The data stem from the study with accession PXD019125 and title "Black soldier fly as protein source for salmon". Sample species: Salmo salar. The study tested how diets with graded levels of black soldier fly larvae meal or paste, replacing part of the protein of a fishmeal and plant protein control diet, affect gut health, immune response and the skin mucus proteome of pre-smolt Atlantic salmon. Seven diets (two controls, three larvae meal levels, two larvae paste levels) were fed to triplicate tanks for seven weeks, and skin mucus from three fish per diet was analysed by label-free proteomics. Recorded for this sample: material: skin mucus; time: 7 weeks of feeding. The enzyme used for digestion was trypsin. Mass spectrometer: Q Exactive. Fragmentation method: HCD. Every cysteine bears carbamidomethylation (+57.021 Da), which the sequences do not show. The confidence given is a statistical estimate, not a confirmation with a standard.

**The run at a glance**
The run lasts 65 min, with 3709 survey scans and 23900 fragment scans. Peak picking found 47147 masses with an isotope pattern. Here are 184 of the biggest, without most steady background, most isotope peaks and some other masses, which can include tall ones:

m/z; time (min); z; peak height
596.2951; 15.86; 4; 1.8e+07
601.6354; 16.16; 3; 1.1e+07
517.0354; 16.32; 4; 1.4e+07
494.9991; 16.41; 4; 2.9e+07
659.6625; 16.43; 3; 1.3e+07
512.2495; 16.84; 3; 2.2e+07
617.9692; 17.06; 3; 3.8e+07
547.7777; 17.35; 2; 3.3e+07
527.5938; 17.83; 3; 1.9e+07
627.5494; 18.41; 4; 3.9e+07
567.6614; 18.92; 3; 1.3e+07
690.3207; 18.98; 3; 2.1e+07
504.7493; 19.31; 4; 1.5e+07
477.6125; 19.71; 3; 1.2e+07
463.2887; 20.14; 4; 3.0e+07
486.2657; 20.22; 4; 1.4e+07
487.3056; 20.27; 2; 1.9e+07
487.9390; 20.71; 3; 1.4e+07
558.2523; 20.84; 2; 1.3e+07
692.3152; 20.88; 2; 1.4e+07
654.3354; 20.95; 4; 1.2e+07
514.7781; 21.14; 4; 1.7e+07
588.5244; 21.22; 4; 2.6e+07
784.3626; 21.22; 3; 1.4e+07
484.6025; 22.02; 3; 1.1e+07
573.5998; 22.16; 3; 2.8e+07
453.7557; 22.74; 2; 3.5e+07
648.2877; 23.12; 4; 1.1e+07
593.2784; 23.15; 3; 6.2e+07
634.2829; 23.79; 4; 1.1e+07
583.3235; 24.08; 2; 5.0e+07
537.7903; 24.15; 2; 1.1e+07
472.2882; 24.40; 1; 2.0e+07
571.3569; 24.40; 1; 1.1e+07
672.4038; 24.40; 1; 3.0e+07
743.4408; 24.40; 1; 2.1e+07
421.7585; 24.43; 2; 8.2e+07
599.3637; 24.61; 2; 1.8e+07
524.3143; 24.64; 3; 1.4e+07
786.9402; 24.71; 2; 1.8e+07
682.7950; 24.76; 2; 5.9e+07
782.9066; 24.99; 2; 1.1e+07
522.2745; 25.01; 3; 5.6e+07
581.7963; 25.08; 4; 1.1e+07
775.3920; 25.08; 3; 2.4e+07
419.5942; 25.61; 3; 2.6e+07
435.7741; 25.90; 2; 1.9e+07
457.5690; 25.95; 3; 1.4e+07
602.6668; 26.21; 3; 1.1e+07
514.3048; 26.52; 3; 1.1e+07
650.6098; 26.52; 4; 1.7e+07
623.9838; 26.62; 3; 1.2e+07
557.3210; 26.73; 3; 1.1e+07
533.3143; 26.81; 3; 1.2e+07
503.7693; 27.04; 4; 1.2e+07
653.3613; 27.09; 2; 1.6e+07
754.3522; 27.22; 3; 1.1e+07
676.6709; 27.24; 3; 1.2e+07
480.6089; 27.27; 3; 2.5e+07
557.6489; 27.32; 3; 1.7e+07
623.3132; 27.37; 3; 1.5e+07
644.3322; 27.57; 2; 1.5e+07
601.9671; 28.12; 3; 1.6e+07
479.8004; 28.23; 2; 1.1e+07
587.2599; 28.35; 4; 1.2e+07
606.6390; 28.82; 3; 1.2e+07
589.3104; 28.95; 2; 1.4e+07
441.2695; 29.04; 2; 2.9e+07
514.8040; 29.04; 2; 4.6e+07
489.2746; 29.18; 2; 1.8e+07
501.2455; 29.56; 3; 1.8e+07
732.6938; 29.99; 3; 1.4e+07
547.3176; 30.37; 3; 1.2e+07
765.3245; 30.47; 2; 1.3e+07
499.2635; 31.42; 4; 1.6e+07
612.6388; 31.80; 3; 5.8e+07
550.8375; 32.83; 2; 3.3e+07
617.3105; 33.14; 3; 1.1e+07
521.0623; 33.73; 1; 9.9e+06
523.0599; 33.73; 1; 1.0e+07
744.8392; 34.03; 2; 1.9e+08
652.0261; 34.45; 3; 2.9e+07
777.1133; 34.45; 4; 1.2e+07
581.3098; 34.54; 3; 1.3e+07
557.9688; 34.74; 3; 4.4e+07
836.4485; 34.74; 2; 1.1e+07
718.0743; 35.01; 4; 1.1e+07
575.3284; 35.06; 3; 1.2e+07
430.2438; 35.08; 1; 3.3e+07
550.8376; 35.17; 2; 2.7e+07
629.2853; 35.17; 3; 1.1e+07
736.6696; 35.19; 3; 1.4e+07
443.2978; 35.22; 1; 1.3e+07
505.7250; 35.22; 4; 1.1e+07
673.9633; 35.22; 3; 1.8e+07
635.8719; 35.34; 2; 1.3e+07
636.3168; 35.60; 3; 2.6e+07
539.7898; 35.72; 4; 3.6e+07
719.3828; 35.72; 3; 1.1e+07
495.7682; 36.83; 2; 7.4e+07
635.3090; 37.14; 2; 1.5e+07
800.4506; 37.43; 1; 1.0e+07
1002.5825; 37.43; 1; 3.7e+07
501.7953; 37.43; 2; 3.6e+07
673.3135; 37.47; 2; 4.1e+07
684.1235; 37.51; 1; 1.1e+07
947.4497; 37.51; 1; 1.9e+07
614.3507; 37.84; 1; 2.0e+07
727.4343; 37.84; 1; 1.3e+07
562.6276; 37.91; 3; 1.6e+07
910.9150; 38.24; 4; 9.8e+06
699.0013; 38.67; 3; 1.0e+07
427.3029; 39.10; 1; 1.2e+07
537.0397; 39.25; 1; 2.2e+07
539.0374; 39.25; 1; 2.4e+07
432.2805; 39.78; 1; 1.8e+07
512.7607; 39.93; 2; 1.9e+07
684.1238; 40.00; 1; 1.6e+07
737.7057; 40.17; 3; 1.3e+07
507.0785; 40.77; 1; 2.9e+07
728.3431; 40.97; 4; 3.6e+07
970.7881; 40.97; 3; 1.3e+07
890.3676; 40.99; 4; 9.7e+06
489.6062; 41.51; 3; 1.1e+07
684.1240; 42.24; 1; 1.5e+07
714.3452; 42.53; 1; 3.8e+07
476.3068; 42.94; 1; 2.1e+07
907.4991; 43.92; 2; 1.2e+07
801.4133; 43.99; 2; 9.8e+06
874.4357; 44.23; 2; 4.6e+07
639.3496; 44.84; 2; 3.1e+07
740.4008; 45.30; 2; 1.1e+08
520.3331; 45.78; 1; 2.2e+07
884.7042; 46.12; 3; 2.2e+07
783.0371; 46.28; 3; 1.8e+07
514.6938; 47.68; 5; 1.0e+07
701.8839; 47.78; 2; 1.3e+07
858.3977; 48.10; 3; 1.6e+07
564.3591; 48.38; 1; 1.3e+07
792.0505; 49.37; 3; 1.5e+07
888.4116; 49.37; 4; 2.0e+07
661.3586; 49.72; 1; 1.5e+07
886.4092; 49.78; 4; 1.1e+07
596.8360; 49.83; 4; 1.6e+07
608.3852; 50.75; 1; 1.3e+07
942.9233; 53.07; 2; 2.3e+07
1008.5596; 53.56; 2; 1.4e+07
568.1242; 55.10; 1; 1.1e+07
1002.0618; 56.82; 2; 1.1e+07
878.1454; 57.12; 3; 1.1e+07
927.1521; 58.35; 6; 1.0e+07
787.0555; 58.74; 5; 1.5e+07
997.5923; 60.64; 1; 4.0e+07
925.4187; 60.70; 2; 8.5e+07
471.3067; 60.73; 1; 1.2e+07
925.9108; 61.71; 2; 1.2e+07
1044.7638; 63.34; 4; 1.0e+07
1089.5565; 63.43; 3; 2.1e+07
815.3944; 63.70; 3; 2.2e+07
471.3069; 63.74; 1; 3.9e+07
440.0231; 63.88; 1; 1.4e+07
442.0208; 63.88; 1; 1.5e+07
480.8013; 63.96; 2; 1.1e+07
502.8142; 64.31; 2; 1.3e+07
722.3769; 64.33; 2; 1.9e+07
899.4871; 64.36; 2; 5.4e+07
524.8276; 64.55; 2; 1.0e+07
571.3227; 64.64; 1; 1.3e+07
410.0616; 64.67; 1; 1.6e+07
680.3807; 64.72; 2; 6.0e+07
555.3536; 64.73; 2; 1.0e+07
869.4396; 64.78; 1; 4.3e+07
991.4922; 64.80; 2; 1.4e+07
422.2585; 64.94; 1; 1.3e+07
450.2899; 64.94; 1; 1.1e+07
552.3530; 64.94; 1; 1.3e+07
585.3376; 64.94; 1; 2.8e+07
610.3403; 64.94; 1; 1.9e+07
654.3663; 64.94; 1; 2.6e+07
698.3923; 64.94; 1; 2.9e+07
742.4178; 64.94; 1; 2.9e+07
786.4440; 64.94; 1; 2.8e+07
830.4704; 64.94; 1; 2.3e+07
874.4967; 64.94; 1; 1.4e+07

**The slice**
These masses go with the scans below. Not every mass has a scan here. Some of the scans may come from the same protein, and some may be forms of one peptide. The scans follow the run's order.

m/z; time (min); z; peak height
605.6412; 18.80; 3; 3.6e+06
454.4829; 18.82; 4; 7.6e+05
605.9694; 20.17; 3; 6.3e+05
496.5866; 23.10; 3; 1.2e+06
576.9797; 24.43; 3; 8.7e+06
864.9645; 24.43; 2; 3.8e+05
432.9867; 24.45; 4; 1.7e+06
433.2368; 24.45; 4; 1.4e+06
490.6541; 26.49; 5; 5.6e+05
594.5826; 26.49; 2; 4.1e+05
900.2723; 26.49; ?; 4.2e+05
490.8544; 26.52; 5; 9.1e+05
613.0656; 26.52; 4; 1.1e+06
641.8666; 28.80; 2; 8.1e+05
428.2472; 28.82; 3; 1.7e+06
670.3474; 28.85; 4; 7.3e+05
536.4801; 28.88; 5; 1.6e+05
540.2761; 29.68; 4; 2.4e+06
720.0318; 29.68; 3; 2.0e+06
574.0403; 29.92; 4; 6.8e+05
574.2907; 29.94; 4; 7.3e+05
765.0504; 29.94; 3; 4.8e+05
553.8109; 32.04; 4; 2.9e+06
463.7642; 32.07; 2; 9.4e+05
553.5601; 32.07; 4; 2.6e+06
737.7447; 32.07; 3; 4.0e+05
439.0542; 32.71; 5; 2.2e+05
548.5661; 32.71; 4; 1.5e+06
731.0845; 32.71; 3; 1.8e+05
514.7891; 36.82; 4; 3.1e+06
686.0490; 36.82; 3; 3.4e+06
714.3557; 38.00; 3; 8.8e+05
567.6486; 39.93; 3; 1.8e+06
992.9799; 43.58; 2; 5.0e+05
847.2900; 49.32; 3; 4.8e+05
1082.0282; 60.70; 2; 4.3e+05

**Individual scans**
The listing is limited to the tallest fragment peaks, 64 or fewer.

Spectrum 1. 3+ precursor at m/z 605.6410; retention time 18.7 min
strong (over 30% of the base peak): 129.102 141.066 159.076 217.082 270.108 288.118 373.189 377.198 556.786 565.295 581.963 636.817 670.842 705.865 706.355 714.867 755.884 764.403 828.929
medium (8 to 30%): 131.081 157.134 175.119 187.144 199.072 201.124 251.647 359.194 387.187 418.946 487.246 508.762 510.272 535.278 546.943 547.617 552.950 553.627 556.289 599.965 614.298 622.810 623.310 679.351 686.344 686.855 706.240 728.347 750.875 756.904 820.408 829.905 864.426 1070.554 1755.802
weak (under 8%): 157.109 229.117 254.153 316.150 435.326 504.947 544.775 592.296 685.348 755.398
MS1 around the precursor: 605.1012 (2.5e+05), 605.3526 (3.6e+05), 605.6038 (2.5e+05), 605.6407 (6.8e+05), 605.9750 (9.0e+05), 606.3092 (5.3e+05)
Peak identities: 175.119 is y1 +R, 251.647 is y4^2 +RNG, 373.189 is y6^2 +NE, 508.762 is y8^2 +RD, 565.295 is y9^2 +I, 622.810 is y10^2 +D, 679.351 is y11^2 +I, 714.867 is y12^2 +A, 764.403 is y13^2 +V, 828.929 is y14^2 +E, 552.950 is y14^3, 581.963 is y15^3 +S, 159.076 is b2 +AS, 288.118 is b3 +E, 387.187 is b4 +V, 686.344 is b7 +AID, 1070.554 is b10 +IRD, 157.109 is y1-H2O, 614.298 is y5-NH3, 728.347 is y6-NH3, 556.289 is y9-H2O^2, 556.786 is y9-NH3^2, 670.842 is y11-NH3^2, 705.865 is y12-H2O^2, 706.355 is y12-NH3^2, 755.398 is y13-H2O^2, 755.884 is y13-NH3^2, 820.408 is y14-NH3^2, 141.066 is b2-H2O, 270.108 is b3-H2O, 131.081 is a2, 359.194 is a4, 599.965 is precursor-NH3^3, 199.072 is SE-H2O internal, 201.124 is EV-CO internal, 217.082 is SE internal, 229.117 is EV internal, 316.150 is SEV internal, 623.310 is y10^2 isotope
Best hit: ASEVAIDIRDNERNGR (prob. 99%)
Source protein: Gelsolin (LOC106584171, A0A1S3PAL0)

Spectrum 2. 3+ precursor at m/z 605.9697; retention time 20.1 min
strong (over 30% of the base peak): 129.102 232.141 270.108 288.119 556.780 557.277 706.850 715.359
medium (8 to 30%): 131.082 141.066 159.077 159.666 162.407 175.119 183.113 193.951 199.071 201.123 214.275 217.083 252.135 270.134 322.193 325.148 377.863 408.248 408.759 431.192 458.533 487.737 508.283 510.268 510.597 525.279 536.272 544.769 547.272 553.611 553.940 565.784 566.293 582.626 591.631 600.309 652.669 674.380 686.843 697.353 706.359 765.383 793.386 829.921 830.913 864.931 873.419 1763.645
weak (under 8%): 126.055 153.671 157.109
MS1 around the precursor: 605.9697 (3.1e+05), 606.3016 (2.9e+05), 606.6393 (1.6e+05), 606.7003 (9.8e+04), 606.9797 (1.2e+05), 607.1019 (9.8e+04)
Against scan 1, this peptide measures about 0.99 Da heavier. Recurring here: that scan's b2, b3 and y1. Moved by the same mass, divided by the ion's charge: that scan's y4^2 to 252.135, y9^2 to 565.784, y12^2 to 715.359.
Peak identities: 175.119 is y1 +R, 232.141 is y2 +G, 252.135 is y4^2 +RN(+0.98), 431.192 is y7^2 +DNE, 565.784 is y9^2 +IR, 715.359 is y12^2 +AID, 510.268 is y13^3 +V, 159.077 is b2 +AS, 288.119 is b3 +E, 157.109 is y1-H2O, 556.780 is y9-H2O^2, 557.277 is y9-NH3^2, 706.359 is y12-H2O^2, 706.850 is y12-NH3^2, 141.066 is b2-H2O, 270.108 is b3-H2O, 131.082 is a2, 199.071 is SE-H2O internal, 217.083 is SE internal, 510.597 is y13^3 isotope
Best hit: ASEVAIDIRDNERN(+0.98)GR (prob. 99%)
Source protein: Gelsolin (LOC106584171, A0A1S3PAL0)

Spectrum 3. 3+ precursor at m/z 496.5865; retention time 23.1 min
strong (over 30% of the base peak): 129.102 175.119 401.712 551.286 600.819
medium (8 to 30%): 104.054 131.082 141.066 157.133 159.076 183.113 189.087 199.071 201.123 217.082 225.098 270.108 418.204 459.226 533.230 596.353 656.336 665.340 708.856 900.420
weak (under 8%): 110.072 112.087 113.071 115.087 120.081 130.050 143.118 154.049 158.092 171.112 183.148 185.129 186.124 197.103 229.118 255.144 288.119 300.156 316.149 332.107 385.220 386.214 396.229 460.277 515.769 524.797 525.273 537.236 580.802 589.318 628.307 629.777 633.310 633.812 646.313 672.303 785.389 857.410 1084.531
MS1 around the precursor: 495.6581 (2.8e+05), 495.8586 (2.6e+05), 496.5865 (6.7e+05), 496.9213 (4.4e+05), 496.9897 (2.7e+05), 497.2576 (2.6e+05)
Relative to scan 1, this peptide measures about 327.16 Da lighter. Shared peaks include scan 1's b2, b3 and y1. Moved by the same mass, divided by the ion's charge: scan 1's y9^2 to 401.712 (y6^2 here), y10^2 to 459.226 (y7^2 here), y11^2 to 515.769 (y8^2 here), y12^2 to 551.286 (y9^2 here), y13^2 to 600.819 (y10^2 here).
Peak identities: 175.119 is y1 +R, 418.204 is y3 +NE, 533.230 is y4 +D, 401.712 is y6^2 +IR, 459.226 is y7^2 +D, 515.769 is y8^2 +I, 551.286 is y9^2 +A, 600.819 is y10^2 +V, 665.340 is y11^2 +E, 708.856 is y12^2 +S, 159.076 is b2 +AS, 288.119 is b3 +E, 158.092 is y1-NH3, 672.303 is y5-NH3, 785.389 is y6-NH3, 900.420 is y7-NH3, 1084.531 is y9-NH3, 656.336 is y11-H2O^2, 141.066 is b2-H2O, 270.108 is b3-H2O, 131.082 is a2, 143.118 is VA-CO internal, 157.133 is AI-CO internal, 171.112 is VA internal, 185.129 is AI internal, 189.087 is SE-CO internal, 199.071 is SE-H2O internal, 201.123 is EV-CO internal, 217.082 is SE internal, 229.118 is EV internal, 300.156 is EVA internal, 316.149 is SEV internal, 385.220 is DIR internal, 112.087 is imm. R-NH3
Best hit: ASEVAIDIRDNER (prob. 99%)
Source protein: Gelsolin (LOC106584171, A0A1S3PAL0)

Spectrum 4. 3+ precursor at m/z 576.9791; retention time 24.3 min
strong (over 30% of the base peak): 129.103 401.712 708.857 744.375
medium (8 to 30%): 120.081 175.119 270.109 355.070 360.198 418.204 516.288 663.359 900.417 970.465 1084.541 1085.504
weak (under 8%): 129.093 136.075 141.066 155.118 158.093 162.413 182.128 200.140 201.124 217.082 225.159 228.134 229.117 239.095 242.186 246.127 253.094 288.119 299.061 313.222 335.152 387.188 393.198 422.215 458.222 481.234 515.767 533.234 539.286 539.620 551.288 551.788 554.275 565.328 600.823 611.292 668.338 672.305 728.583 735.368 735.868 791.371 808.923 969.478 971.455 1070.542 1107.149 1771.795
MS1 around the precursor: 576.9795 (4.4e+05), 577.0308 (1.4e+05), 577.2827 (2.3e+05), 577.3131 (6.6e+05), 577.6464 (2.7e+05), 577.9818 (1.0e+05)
Against scan 3, this peptide measures about 241.18 Da heavier. Shared peaks include that scan's y1, y3, y4, y6^2, y8^2, y9^2, y10^2 and y12^2.
Peak identities: 175.119 is y1 +R, 418.204 is y3 +NE, 533.234 is y4 +D, 401.712 is y6^2 +IR, 515.767 is y8^2 +ID, 551.288 is y9^2 +A, 600.823 is y10^2 +V, 708.857 is y12^2 +SE, 744.375 is y13^2 +A, 539.286 is y14^3 +K, 242.186 is b2 +LK, 313.222 is b3 +A, 158.093 is y1-NH3, 672.305 is y5-NH3, 393.198 is y6-NH3^2, 900.417 is y7-NH3, 1084.541 is y9-NH3, 735.368 is y13-H2O^2, 735.868 is y13-NH3^2, 225.159 is b2-NH3, 200.140 is KA internal, 201.124 is EV-CO internal, 217.082 is SE internal, 229.117 is EV internal, 270.109 is ASE-H2O internal, 288.119 is ASE internal, 387.188 is ASEV internal, 539.620 is y14^3 isotope
Best hit: LKASEVAIDIRDNER (prob. 99%)
Source protein: Gelsolin (LOC106584171, A0A1S3PAL0)

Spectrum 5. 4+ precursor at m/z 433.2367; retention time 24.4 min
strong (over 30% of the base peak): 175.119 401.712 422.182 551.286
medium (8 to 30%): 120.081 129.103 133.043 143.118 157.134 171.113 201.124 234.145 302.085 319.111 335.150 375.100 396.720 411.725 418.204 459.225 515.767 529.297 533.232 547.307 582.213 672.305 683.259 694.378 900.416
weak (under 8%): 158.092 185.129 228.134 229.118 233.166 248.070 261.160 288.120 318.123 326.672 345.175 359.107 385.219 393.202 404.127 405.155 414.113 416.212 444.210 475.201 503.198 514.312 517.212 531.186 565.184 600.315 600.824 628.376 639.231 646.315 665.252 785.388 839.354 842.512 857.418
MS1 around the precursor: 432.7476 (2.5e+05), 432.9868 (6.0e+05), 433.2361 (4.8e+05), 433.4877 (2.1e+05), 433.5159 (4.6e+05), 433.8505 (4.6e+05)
Peak identities: 175.119 is y1 +R, 418.204 is y3 +NE, 533.232 is y4 +D, 345.175 is y5^2 +R, 401.712 is y6^2 +I, 459.225 is y7^2 +D, 515.767 is y8^2 +I, 551.286 is y9^2 +A, 600.824 is y10^2 +V, 529.297 is b5, 628.376 is b6 +V, 158.092 is y1-NH3, 672.305 is y5-NH3, 785.388 is y6-NH3, 393.202 is y6-NH3^2, 900.416 is y7-NH3, 288.120 is ASE internal, 385.219 is DIR internal, 416.212 is KASE internal
Best hit: LKASEVAIDIRDNER picked at isotope +1 (prob. 99%)
Source protein: Gelsolin (LOC106584171, A0A1S3PAL0)

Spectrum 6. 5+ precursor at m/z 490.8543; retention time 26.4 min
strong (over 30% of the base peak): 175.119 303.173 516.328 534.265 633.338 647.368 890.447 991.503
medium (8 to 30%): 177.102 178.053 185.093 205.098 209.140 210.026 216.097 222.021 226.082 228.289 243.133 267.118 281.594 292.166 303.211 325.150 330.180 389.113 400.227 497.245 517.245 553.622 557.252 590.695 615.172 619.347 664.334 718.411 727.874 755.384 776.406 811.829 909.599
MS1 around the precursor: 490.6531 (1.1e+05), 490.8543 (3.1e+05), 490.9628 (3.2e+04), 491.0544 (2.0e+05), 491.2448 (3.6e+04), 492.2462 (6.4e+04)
Peak identities: 175.119 is y1 +R, 303.211 is y2 +K, 516.328 is y4 +NV, 647.368 is y5 +M, 776.406 is y6 +E, 890.447 is y7 +N, 991.503 is y8 +T, 727.874 is y12^2, 553.622 is y14^3 +GF, 292.166 is b2 +YK, 534.265 is b5 +QGG, 633.338 is b6 +V, 517.245 is b5-NH3, 177.102 is GF-CO internal, 205.098 is GF internal, 216.097 is TN internal
Best hit: YKQGGVASGFQHVVTNEMNVKR picked at isotope +1 (prob. 99%)
Source protein: Gelsolin (LOC106584171, A0A1S3PAL0)

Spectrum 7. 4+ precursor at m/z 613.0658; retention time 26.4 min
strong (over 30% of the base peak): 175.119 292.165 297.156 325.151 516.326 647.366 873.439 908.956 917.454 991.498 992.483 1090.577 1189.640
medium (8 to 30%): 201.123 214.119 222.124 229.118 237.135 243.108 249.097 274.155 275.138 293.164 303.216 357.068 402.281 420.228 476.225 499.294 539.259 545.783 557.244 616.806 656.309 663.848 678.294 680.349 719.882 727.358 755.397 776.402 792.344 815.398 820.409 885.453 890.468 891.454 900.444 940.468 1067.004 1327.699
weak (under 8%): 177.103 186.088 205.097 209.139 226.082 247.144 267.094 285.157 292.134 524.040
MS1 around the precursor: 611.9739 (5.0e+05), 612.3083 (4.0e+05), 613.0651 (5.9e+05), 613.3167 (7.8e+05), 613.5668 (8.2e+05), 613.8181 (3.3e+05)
Peak identities: 175.119 is y1 +R, 303.216 is y2 +K, 402.281 is y3 +V, 516.326 is y4 +N, 647.366 is y5 +M, 776.402 is y6 +E, 890.468 is y7 +N, 991.498 is y8 +T, 1090.577 is y9 +V, 545.783 is y9^2, 1189.640 is y10 +V, 663.848 is y11^2 +H, 873.439 is y15^2, 908.956 is y16^2 +A, 292.165 is b2 +YK, 420.228 is b3 +Q, 680.349 is b13^2, 499.294 is y4-NH3, 900.444 is y16-NH3^2, 274.155 is b2-H2O, 275.138 is b2-NH3, 177.103 is GF-CO internal, 186.088 is QG internal, 201.123 is VT internal, 205.097 is GF internal, 209.139 is HV-CO internal, 214.119 is NV internal, 237.135 is HV internal, 243.108 is QGG internal, 285.157 is GGVA internal
Best hit: YKQGGVASGFQHVVTNEMNVKR (prob. 99%)
Source protein: Gelsolin (LOC106584171, A0A1S3PAL0)

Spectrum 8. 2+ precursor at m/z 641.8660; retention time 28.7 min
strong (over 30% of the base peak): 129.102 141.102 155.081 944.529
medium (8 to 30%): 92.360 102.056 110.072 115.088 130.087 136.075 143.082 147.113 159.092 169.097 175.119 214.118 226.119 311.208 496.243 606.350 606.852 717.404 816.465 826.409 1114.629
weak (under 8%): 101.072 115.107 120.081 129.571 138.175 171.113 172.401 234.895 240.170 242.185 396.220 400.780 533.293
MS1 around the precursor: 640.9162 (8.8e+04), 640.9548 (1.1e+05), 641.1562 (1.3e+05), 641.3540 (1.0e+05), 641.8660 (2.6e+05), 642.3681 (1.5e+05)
Peak identities: 147.113 is y1 +K, 717.404 is y5, 816.465 is y6 +V, 944.529 is y7 +Q, 1114.629 is y9 +GL, 606.350 is y10^2 +P, 169.097 is b2 +AP, 226.119 is b3 +G, 129.102 is y1-H2O, 130.087 is y1-NH3, 141.102 is a2, 101.072 is imm. Q, 102.056 is imm. E, 159.092 is imm. W, 606.852 is y10^2 isotope
Best hit: APGLQVWRVEK (prob. 99%)
Source protein: Gelsolin (LOC106584171, A0A1S3PAL0)

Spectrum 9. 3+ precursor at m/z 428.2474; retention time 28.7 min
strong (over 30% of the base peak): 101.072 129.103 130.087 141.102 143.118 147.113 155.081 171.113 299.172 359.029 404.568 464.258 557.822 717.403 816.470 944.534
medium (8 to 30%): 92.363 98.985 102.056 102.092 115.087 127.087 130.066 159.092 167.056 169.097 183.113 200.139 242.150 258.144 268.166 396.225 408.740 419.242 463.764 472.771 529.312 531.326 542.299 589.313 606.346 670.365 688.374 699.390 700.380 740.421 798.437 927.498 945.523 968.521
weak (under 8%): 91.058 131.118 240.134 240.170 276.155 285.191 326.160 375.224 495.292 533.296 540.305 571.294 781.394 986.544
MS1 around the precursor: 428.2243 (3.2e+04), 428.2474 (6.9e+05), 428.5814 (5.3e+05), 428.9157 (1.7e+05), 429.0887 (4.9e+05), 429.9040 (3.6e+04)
The same neutral mass as scan 8, at another charge and at about the same time. Recurring here: that scan's b2, y1, y5, y6, y7 and y10^2.
Peak identities: 147.113 is y1 +K, 276.155 is y2 +E, 375.224 is y3 +V, 531.326 is y4 +R, 717.403 is y5 +W, 816.470 is y6 +V, 408.740 is y6^2, 944.534 is y7 +Q, 472.771 is y7^2, 529.312 is y8^2 +L, 557.822 is y9^2 +G, 606.346 is y10^2 +P, 404.568 is y10^3, 169.097 is b2 +AP, 129.103 is y1-H2O, 130.087 is y1-NH3, 258.144 is y2-H2O, 130.066 is y2-NH3^2, 699.390 is y5-H2O, 700.380 is y5-NH3, 927.498 is y7-NH3, 463.764 is y7-H2O^2, 464.258 is y7-NH3^2, 495.292 is b9-H2O^2, 141.102 is a2, 127.087 is PG-CO internal, 143.118 is GL-CO internal, 155.081 is PG internal, 171.113 is GL internal, 242.150 is LQ internal, 268.166 is PGL internal, 299.172 is GLQ internal, 396.225 is PGLQ internal, 571.294 is WRVE internal, 101.072 is imm. Q, 102.056 is imm. E, 159.092 is imm. W
Best hit: APGLQVWRVEK (prob. 99%)
Source protein: Gelsolin (LOC106584171, A0A1S3PAL0)

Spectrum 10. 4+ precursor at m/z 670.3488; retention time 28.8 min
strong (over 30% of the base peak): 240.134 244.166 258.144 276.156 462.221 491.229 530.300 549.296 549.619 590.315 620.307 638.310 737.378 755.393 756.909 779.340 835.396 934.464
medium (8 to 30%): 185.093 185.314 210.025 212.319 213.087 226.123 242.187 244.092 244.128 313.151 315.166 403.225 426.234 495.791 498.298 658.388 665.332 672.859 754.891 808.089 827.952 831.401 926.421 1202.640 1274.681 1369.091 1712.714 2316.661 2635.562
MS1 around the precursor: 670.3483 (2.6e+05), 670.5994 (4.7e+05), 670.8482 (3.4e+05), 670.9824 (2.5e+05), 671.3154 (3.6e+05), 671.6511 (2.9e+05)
Peak identities: 620.307 is y5, 835.396 is y7 +TN, 934.464 is y8 +V, 258.144 is b3 +SGI, 549.296 is b5 +KY, 754.891 is b15^2, 240.134 is b3-H2O, 315.166 is VTN internal, 755.393 is b15^2 isotope
Best hit: SGIKYKQGGVASGFQHVVTNEMNVK (prob. 90%)
Source protein: Gelsolin (LOC106584171, A0A1S3PAL0)

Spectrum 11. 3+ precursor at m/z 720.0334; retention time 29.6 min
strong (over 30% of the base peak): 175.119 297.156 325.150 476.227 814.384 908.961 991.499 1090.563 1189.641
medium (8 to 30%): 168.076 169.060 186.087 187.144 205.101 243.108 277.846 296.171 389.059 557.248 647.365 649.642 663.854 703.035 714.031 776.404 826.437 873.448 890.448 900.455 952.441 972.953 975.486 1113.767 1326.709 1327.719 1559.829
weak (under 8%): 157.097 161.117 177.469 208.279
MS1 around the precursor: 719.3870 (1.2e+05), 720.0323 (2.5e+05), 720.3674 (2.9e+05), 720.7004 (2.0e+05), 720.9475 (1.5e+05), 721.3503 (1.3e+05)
Against scan 7, the neutral mass is about 291.16 Da lighter. Recurring here: that scan's y6, y7, y8, y9, y10, y11^2, y15^2 and y16^2.
Peak identities: 175.119 is y1 +R, 647.365 is y5, 776.404 is y6 +E, 890.448 is y7 +N, 991.499 is y8 +T, 1090.563 is y9 +V, 1189.641 is y10 +V, 1326.709 is y11 +H, 663.854 is y11^2, 873.448 is y15^2, 908.961 is y16^2 +A, 186.087 is b2 +QG, 243.108 is b3 +G, 900.455 is y16-NH3^2, 168.076 is b2-H2O, 169.060 is b2-NH3, 325.150 is b4-NH3, 814.384 is b9-H2O, 952.441 is b10-NH3, 476.227 is b10-H2O^2, 714.031 is precursor-H2O^3, 157.097 is GV internal, 1327.719 is y11 isotope
Best hit: QGGVASGFQHVVTNEMNVKR (prob. 99%)
Source protein: Gelsolin (LOC106584171, A0A1S3PAL0)

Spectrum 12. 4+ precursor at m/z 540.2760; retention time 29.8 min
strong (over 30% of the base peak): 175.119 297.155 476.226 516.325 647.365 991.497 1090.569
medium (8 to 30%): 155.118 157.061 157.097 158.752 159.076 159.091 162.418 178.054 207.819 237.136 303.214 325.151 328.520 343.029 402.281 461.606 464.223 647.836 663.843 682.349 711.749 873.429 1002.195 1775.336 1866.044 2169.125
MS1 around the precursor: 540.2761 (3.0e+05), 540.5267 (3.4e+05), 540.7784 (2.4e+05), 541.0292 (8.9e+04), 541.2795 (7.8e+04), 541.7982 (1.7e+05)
The same neutral mass as scan 11, in a different charge state and at about the same time. The peaks in common include scan 11's y1, y5, y8, y9 and y11^2.
Peak identities: 175.119 is y1 +R, 303.214 is y2 +K, 402.281 is y3 +V, 516.325 is y4 +N, 647.365 is y5 +M, 991.497 is y8 +TNE, 1090.569 is y9 +V, 663.843 is y11^2 +HV, 325.151 is b4-NH3, 476.226 is b10-H2O^2, 157.097 is GV internal, 159.076 is AS internal, 237.136 is HV internal
Best hit: QGGVASGFQHVVTNEMNVKR (prob. 90%)
Source protein: Gelsolin (LOC106584171, A0A1S3PAL0)

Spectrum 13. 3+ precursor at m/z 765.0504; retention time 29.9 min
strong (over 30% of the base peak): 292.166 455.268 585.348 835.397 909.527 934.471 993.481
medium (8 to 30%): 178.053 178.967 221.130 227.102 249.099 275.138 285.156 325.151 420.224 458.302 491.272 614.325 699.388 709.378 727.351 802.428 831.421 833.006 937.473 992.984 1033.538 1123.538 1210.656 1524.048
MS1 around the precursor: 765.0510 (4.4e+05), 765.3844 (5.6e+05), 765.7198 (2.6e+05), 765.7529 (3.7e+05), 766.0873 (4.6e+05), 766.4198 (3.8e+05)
Against scan 7, this peptide measures about 156.10 Da lighter. Shared peaks include scan 7's b2 and b3. Moved by the same mass: scan 7's y5 to 491.272 (y4 here), y8 to 835.397 (y7 here), y9 to 934.471 (y8 here), y10 to 1033.538 (y9 here).
Peak identities: 491.272 is y4, 835.397 is y7 +TNE, 934.471 is y8 +V, 1033.538 is y9 +V, 937.473 is y18^2, 292.166 is b2 +YK, 420.224 is b3 +Q, 1123.538 is b11, 992.984 is y19-NH3^2, 275.138 is b2-NH3, 285.156 is GGVA internal, 993.481 is y19-NH3^2 isotope
Best hit: YKQGGVASGFQHVVTNEMNVK (prob. 90%)
Source protein: Gelsolin (LOC106584171, A0A1S3PAL0)
Probably mixed in: VAPEEHPVLLTEAPLNPKANR, charge 3, m/z 765.75; its peaks: 585.348 is y5, 699.388 is y6, 909.527 is y8, 1210.656 is y11

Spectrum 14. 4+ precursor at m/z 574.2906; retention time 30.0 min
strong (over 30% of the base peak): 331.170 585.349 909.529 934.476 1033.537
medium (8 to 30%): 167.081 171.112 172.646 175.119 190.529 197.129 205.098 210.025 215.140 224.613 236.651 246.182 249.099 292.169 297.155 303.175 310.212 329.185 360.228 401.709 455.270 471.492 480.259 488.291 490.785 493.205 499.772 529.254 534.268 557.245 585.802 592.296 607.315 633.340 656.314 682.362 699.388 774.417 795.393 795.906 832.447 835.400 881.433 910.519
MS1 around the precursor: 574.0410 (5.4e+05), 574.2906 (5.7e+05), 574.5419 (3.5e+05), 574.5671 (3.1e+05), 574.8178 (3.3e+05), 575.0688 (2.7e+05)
Peak identities: 246.182 is y2 +VK, 360.228 is y3 +N, 835.400 is y7, 934.476 is y8 +V, 1033.537 is y9 +V, 585.802 is y10^2 +H, 795.393 is y14^2, 292.169 is b2 +YK, 534.268 is b5 +QGG, 633.340 is b6 +V
Best hit: YKQGGVASGFQHVVTNEMNVK picked at isotope +1 (prob. 99%)
Source protein: Gelsolin (LOC106584171, A0A1S3PAL0)

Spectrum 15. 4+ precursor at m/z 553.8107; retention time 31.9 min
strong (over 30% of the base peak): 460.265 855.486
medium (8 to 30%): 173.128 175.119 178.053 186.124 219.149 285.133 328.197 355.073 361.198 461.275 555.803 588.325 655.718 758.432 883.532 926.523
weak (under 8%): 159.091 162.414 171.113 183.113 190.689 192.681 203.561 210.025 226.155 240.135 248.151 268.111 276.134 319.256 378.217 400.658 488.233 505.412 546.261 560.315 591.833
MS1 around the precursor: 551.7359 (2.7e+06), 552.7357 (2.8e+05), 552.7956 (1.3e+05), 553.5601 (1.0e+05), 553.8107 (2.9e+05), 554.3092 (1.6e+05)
Peak identities: 175.119 is y1 +R, 361.198 is y2 +W, 460.265 is y3 +V, 588.325 is y4 +Q, 758.432 is y6 +GL, 855.486 is y7 +P, 926.523 is y8 +A, 591.833 is y11^2 +AGK, 219.149 is a2, 171.113 is GL internal, 186.124 is GK internal, 276.134 is FQ internal, 285.133 is FH internal, 328.197 is AGKA internal, 159.091 is imm. W
Best hit: VFHKEFQIAGKAPGLQVWR picked at isotope +1 (prob. 90%)
Source protein: Gelsolin (LOC106584171, A0A1S3PAL0)

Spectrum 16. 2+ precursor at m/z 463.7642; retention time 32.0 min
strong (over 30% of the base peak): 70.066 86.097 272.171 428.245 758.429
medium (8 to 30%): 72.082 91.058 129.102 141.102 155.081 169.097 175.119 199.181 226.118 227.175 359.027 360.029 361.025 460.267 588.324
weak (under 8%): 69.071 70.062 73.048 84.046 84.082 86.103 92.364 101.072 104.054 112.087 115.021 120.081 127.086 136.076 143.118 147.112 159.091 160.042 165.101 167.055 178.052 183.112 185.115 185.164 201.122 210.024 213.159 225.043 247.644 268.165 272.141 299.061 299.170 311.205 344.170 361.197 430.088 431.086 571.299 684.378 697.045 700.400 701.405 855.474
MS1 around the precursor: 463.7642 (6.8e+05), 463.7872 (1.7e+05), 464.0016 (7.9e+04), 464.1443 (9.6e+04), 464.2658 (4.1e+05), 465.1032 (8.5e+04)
Relative to scan 8, the neutral mass is about 356.20 Da lighter. The peaks in common include that scan's b2 and b3. Shifted by that mass, divided by the ion's charge: scan 8's y5 to 361.197 (y2 here), y6 to 460.267 (y3 here), y7 to 588.324 (y4 here), y9 to 758.429 (y6 here), y10^2 to 428.245 (y7^2 here).
Peak identities: 175.119 is y1 +R, 361.197 is y2 +W, 460.267 is y3 +V, 588.324 is y4 +Q, 701.405 is y5 +L, 758.429 is y6 +G, 428.245 is y7^2 +P, 169.097 is b2 +AP, 226.118 is b3 +G, 344.170 is y2-NH3, 571.299 is y4-NH3, 684.378 is y5-NH3, 141.102 is a2, 127.086 is PG-CO internal, 155.081 is PG internal, 268.165 is PGL internal, 299.170 is GLQ internal, 70.066 is imm. P, 72.082 is imm. V, 84.046 is imm. Q-NH3, 86.097 is imm. L/I, 101.072 is imm. Q, 112.087 is imm. R-NH3, 159.091 is imm. W
Best hit: APGLQVWR (prob. 99%)
Source protein: Gelsolin (LOC106584171, A0A1S3PAL0)

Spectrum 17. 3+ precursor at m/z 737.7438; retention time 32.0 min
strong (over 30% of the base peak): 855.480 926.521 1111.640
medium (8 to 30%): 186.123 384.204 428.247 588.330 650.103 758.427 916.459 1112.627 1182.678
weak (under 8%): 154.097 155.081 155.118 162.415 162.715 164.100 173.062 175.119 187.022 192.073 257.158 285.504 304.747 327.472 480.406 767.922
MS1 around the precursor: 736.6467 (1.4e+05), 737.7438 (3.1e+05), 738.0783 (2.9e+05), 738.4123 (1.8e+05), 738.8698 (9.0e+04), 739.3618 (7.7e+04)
Against scan 16, this peptide measures about 1284.70 Da heavier. The peaks in common include that scan's y1, y4, y6 and y7^2.
Peak identities: 175.119 is y1 +R, 588.330 is y4 +QVW, 758.427 is y6 +GL, 855.480 is y7 +P, 428.247 is y7^2, 926.521 is y8 +A, 1111.640 is y10 +GK, 1182.678 is y11 +A, 384.204 is b3 +VFH, 916.459 is b7, 155.081 is PG internal, 186.123 is GK internal
Best hit: VFHKEFQIAGKAPGLQVWR (prob. 99%)
Source protein: Gelsolin (LOC106584171, A0A1S3PAL0)

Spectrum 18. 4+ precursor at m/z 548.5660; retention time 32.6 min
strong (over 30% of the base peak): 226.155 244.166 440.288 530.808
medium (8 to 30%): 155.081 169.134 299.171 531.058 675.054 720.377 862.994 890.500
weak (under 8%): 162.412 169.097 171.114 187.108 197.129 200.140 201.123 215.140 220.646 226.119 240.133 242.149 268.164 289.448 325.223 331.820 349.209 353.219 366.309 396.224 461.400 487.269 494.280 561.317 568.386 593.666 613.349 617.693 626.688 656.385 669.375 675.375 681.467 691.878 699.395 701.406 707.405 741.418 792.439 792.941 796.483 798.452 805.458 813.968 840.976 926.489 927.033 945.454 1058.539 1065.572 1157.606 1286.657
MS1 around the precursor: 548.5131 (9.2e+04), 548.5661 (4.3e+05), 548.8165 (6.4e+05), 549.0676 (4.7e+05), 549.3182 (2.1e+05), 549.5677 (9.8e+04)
Compared with scan 9, this peptide measures about 908.51 Da heavier. Shared peaks include that scan's b2. Moved by the same mass, divided by the ion's charge: that scan's y6^2 to 862.994 (y14^2 here), y7^2 to 927.033 (y15^2 here), y10^3 to 707.405 (y18^3 here).
Peak identities: 244.166 is y2 +PK, 440.288 is y4 +PV, 220.646 is y4^2, 568.386 is y5 +K, 681.467 is y6 +L, 796.483 is y7 +D, 862.994 is y14^2, 927.033 is y15^2 +Q, 675.054 is y17^3 +GL, 707.405 is y18^3 +P, 530.808 is y18^4, 169.097 is b2 +AP, 226.119 is b3 +G, 226.155 is y2-H2O, 325.223 is y3-H2O, 890.500 is b8-H2O, 268.164 is PGL internal, 299.171 is GLQ internal, 396.224 is PGLQ internal, 531.058 is y18^4 isotope
Best hit: APGLQVWRVEKMDLKPVPK (prob. 99%)
Source protein: Gelsolin (LOC106584171, A0A1S3PAL0)

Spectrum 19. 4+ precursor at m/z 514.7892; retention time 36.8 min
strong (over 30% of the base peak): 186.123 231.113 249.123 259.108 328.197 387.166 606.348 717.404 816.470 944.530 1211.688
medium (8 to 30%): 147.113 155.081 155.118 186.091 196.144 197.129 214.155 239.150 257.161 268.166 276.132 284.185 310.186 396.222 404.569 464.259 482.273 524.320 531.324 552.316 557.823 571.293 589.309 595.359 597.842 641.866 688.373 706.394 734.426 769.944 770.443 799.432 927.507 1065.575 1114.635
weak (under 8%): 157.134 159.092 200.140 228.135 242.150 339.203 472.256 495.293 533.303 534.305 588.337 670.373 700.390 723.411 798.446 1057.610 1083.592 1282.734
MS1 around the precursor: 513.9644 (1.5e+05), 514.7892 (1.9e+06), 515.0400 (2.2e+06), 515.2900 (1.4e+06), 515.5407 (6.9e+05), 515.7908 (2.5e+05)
Relative to scan 9, the neutral mass is about 773.41 Da heavier. Recurring here: that scan's y1, y4, y5, y6, y7, y9^2, y10^2 and y10^3.
Peak identities: 147.113 is y1 +K, 531.324 is y4 +RVE, 717.404 is y5 +W, 816.470 is y6 +V, 944.530 is y7 +Q, 1057.610 is y8 +L, 1114.635 is y9 +G, 557.823 is y9^2, 1211.688 is y10 +P, 606.348 is y10^2, 404.569 is y10^3, 1282.734 is y11 +A, 641.866 is y11^2, 734.426 is y13^2 +GK, 769.944 is y14^2 +A, 670.373 is b13^2, 257.161 is y4-H2O^2, 927.507 is y7-NH3, 464.259 is y7-NH3^2, 259.108 is b2-H2O, 387.166 is b3-H2O, 571.293 is b5-H2O, 249.123 is a2, 155.081 is PG internal, 186.123 is GK internal, 200.140 is KA internal, 214.155 is QI-CO internal, 228.135 is QV internal, 242.150 is QI internal, 268.166 is PGL internal, 276.132 is FQ internal, 328.197 is AGKA internal, 339.203 is APGL internal, 396.222 is PGLQ internal, 495.293 is PGLQV internal, 159.092 is imm. W, 770.443 is y14^2 isotope
Best hit: EFQIAGKAPGLQVWRVEK (prob. 99%)
Source protein: Gelsolin (LOC106584171, A0A1S3PAL0)

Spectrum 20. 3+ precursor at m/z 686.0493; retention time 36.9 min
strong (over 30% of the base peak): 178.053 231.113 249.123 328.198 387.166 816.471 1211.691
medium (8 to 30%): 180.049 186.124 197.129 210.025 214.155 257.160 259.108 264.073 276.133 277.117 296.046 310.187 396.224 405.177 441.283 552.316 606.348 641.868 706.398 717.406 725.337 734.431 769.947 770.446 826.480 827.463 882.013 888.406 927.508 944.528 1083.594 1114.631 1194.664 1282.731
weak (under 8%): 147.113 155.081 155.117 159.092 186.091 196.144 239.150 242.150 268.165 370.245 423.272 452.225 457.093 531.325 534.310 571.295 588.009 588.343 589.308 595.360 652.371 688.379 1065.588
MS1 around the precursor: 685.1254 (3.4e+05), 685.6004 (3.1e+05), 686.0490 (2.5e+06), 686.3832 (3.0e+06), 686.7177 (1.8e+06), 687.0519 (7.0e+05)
The same neutral mass as scan 19, at another charge and at about the same time. The peaks in common include scan 19's y7, y9, y10, y10^2, y11, y11^2, y13^2 and y14^2.
Peak identities: 147.113 is y1 +K, 531.325 is y4 +RVE, 717.406 is y5 +W, 816.471 is y6 +V, 944.528 is y7 +Q, 1114.631 is y9 +GL, 1211.691 is y10 +P, 606.348 is y10^2, 1282.731 is y11 +A, 641.868 is y11^2, 734.431 is y13^2 +GK, 769.947 is y14^2 +A, 826.480 is y15^2 +I, 277.117 is b2 +EF, 405.177 is b3 +Q, 589.308 is b5 +IA, 257.160 is y4-H2O^2, 927.508 is y7-NH3, 1194.664 is y10-NH3, 882.013 is y16-NH3^2, 259.108 is b2-H2O, 387.166 is b3-H2O, 571.295 is b5-H2O, 249.123 is a2, 155.081 is PG internal, 186.124 is GK internal, 214.155 is QI-CO internal, 242.150 is QI internal, 268.165 is PGL internal, 276.133 is FQ internal, 328.198 is AGKA internal, 370.245 is IAGK internal, 396.224 is PGLQ internal, 159.092 is imm. W, 770.446 is y14^2 isotope
Best hit: EFQIAGKAPGLQVWRVEK (prob. 99%)
Source protein: Gelsolin (LOC106584171, A0A1S3PAL0)

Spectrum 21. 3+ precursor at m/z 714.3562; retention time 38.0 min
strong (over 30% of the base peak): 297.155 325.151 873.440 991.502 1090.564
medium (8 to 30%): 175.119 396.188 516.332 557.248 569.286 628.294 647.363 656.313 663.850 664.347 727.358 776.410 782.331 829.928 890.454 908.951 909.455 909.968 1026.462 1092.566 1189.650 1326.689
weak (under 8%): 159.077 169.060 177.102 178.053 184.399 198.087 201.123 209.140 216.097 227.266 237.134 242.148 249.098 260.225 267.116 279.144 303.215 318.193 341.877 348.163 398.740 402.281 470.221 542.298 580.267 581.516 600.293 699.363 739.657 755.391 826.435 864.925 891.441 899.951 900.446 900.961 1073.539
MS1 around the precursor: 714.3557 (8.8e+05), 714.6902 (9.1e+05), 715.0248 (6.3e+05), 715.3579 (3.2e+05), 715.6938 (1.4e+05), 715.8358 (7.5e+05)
Against scan 12, this peptide measures about 17.03 Da lighter. Recurring here: scan 12's y1, y2, y3, y4, y5, y8, y9 and y11^2.
Peak identities: 175.119 is y1 +R, 303.215 is y2 +K, 402.281 is y3 +V, 516.332 is y4 +N, 647.363 is y5 +M, 776.410 is y6 +E, 890.454 is y7 +N, 991.502 is y8 +T, 1090.564 is y9 +V, 1189.650 is y10 +V, 1326.689 is y11 +H, 663.850 is y11^2, 829.928 is y14^2 +GFQ, 873.440 is y15^2 +S, 908.951 is y16^2 +A, 169.060 is b2 +(-17.03)-QG, 325.151 is b4 +GV, 396.188 is b5 +A, 1073.539 is y9-NH3, 864.925 is y15-NH3^2, 899.951 is y16-H2O^2, 900.446 is y16-NH3^2, 198.087 is a3, 297.155 is a4, 159.077 is AS internal, 201.123 is VT internal, 209.140 is HV-CO internal, 216.097 is TN internal, 237.134 is HV internal, 664.347 is y11^2 isotope, 909.455 is y16^2 isotope
Best hit: (-17.03)-QGGVASGFQHVVTNEMNVKR (prob. 99%)
Source protein: Gelsolin (LOC106584171, A0A1S3PAL0)

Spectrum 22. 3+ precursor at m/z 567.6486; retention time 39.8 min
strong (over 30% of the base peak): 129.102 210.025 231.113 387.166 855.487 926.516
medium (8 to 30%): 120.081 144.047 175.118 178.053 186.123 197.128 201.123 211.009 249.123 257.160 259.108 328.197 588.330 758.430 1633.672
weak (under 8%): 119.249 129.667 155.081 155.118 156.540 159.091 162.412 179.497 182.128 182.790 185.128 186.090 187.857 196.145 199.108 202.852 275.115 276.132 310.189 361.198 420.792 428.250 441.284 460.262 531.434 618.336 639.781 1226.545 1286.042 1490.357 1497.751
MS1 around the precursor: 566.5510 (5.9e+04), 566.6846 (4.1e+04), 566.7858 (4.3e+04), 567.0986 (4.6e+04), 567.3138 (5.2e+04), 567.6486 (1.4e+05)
Peak identities: 175.118 is y1 +R, 361.198 is y2 +W, 460.262 is y3 +V, 588.330 is y4 +Q, 758.430 is y6 +GL, 855.487 is y7 +P, 428.250 is y7^2, 926.516 is y8 +A, 259.108 is b2-H2O, 387.166 is b3-H2O, 249.123 is a2, 155.081 is PG internal, 185.128 is IA internal, 186.123 is GK internal, 257.160 is AGK internal, 276.132 is FQ internal, 328.197 is AGKA internal, 120.081 is imm. F, 159.091 is imm. W
Best hit: EFQIAGKAPGLQVWR picked at isotope +1 (prob. 99%)
Source protein: Gelsolin (LOC106584171, A0A1S3PAL0)

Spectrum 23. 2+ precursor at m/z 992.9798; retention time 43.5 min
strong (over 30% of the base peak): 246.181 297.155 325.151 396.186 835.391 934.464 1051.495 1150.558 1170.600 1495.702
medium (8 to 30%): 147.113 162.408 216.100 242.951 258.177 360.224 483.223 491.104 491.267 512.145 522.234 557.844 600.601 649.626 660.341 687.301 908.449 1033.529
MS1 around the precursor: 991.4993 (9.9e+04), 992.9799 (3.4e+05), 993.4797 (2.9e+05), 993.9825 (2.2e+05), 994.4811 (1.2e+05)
Compared with scan 21, this peptide measures about 156.10 Da lighter. Recurring here: that scan's b4 and b5. Moved by the same mass: that scan's y2 to 147.113 (y1 here), y3 to 246.181 (y2 here), y4 to 360.224 (y3 here), y5 to 491.267 (y4 here), y8 to 835.391 (y7 here).
Peak identities: 147.113 is y1 +K, 246.181 is y2 +V, 360.224 is y3 +N, 491.267 is y4 +M, 835.391 is y7 +TNE, 934.464 is y8 +V, 1033.529 is y9 +V, 1170.600 is y10 +H, 325.151 is b4, 396.186 is b5 +A, 483.223 is b6 +S, 687.301 is b8 +GF, 1051.495 is b11 +QHV, 1150.558 is b12 +V, 522.234 is b7-H2O, 297.155 is a4
Best hit: (-17.03)-QGGVASGFQHVVTNEMNVK (prob. 99%)
Source protein: Gelsolin (LOC106584171, A0A1S3PAL0)

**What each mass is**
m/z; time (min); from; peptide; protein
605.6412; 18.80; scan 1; ASEVAIDIRDNERNGR; Gelsolin (A0A1S3PAL0)
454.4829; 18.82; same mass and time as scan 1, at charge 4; ASEVAIDIRDNERNGR; Gelsolin (A0A1S3PAL0)
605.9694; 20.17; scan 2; ASEVAIDIRDNERN(+0.98)GR; Gelsolin (A0A1S3PAL0)
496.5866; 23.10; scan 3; ASEVAIDIRDNER; Gelsolin (A0A1S3PAL0)
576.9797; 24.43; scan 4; LKASEVAIDIRDNER; Gelsolin (A0A1S3PAL0)
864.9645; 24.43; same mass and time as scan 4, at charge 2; LKASEVAIDIRDNER; Gelsolin (A0A1S3PAL0)
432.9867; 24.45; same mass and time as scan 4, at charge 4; LKASEVAIDIRDNER; Gelsolin (A0A1S3PAL0)
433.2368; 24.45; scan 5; LKASEVAIDIRDNER picked at isotope +1; Gelsolin (A0A1S3PAL0)
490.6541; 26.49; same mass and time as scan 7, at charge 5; YKQGGVASGFQHVVTNEMNVKR; Gelsolin (A0A1S3PAL0)
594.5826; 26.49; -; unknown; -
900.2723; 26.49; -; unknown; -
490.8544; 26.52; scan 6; YKQGGVASGFQHVVTNEMNVKR picked at isotope +1; Gelsolin (A0A1S3PAL0)
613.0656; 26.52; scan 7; YKQGGVASGFQHVVTNEMNVKR; Gelsolin (A0A1S3PAL0)
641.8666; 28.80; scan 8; APGLQVWRVEK; Gelsolin (A0A1S3PAL0)
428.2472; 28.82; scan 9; APGLQVWRVEK; Gelsolin (A0A1S3PAL0)
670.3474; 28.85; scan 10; SGIKYKQGGVASGFQHVVTNEMNVK; Gelsolin (A0A1S3PAL0)
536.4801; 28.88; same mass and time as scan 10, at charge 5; SGIKYKQGGVASGFQHVVTNEMNVK; Gelsolin (A0A1S3PAL0)
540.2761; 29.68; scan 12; QGGVASGFQHVVTNEMNVKR; Gelsolin (A0A1S3PAL0)
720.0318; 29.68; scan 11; QGGVASGFQHVVTNEMNVKR; Gelsolin (A0A1S3PAL0)
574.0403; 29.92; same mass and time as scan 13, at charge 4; YKQGGVASGFQHVVTNEMNVK; Gelsolin (A0A1S3PAL0)
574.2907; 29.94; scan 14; YKQGGVASGFQHVVTNEMNVK picked at isotope +1; Gelsolin (A0A1S3PAL0)
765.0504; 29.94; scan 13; YKQGGVASGFQHVVTNEMNVK; Gelsolin (A0A1S3PAL0)
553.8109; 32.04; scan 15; VFHKEFQIAGKAPGLQVWR picked at isotope +1; Gelsolin (A0A1S3PAL0)
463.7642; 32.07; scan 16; APGLQVWR; Gelsolin (A0A1S3PAL0)
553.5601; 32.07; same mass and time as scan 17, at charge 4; VFHKEFQIAGKAPGLQVWR; Gelsolin (A0A1S3PAL0)
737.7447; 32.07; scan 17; VFHKEFQIAGKAPGLQVWR; Gelsolin (A0A1S3PAL0)
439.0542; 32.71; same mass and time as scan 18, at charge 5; APGLQVWRVEKMDLKPVPK; Gelsolin (A0A1S3PAL0)
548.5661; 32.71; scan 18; APGLQVWRVEKMDLKPVPK; Gelsolin (A0A1S3PAL0)
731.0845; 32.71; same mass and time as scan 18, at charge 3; APGLQVWRVEKMDLKPVPK; Gelsolin (A0A1S3PAL0)
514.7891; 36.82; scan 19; EFQIAGKAPGLQVWRVEK; Gelsolin (A0A1S3PAL0)
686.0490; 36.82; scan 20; EFQIAGKAPGLQVWRVEK; Gelsolin (A0A1S3PAL0)
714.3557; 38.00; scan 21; (-17.03)-QGGVASGFQHVVTNEMNVKR; Gelsolin (A0A1S3PAL0)
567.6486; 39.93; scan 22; EFQIAGKAPGLQVWR picked at isotope +1; Gelsolin (A0A1S3PAL0)
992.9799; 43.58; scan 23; (-17.03)-QGGVASGFQHVVTNEMNVK; Gelsolin (A0A1S3PAL0)
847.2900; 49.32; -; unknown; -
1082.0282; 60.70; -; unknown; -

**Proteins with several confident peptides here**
- Scans 1, 2, 3, 4, 5, 6, 7, 8, 9, 10, 11, 12, 13, 14, 15, 16, 17, 18, 19, 20, 21, 22 and 23: 14 peptides of Gelsolin (LOC106584171, A0A1S3PAL0). These scans cover residues 2-31, 107-132 and 182-199 of its 720 residues.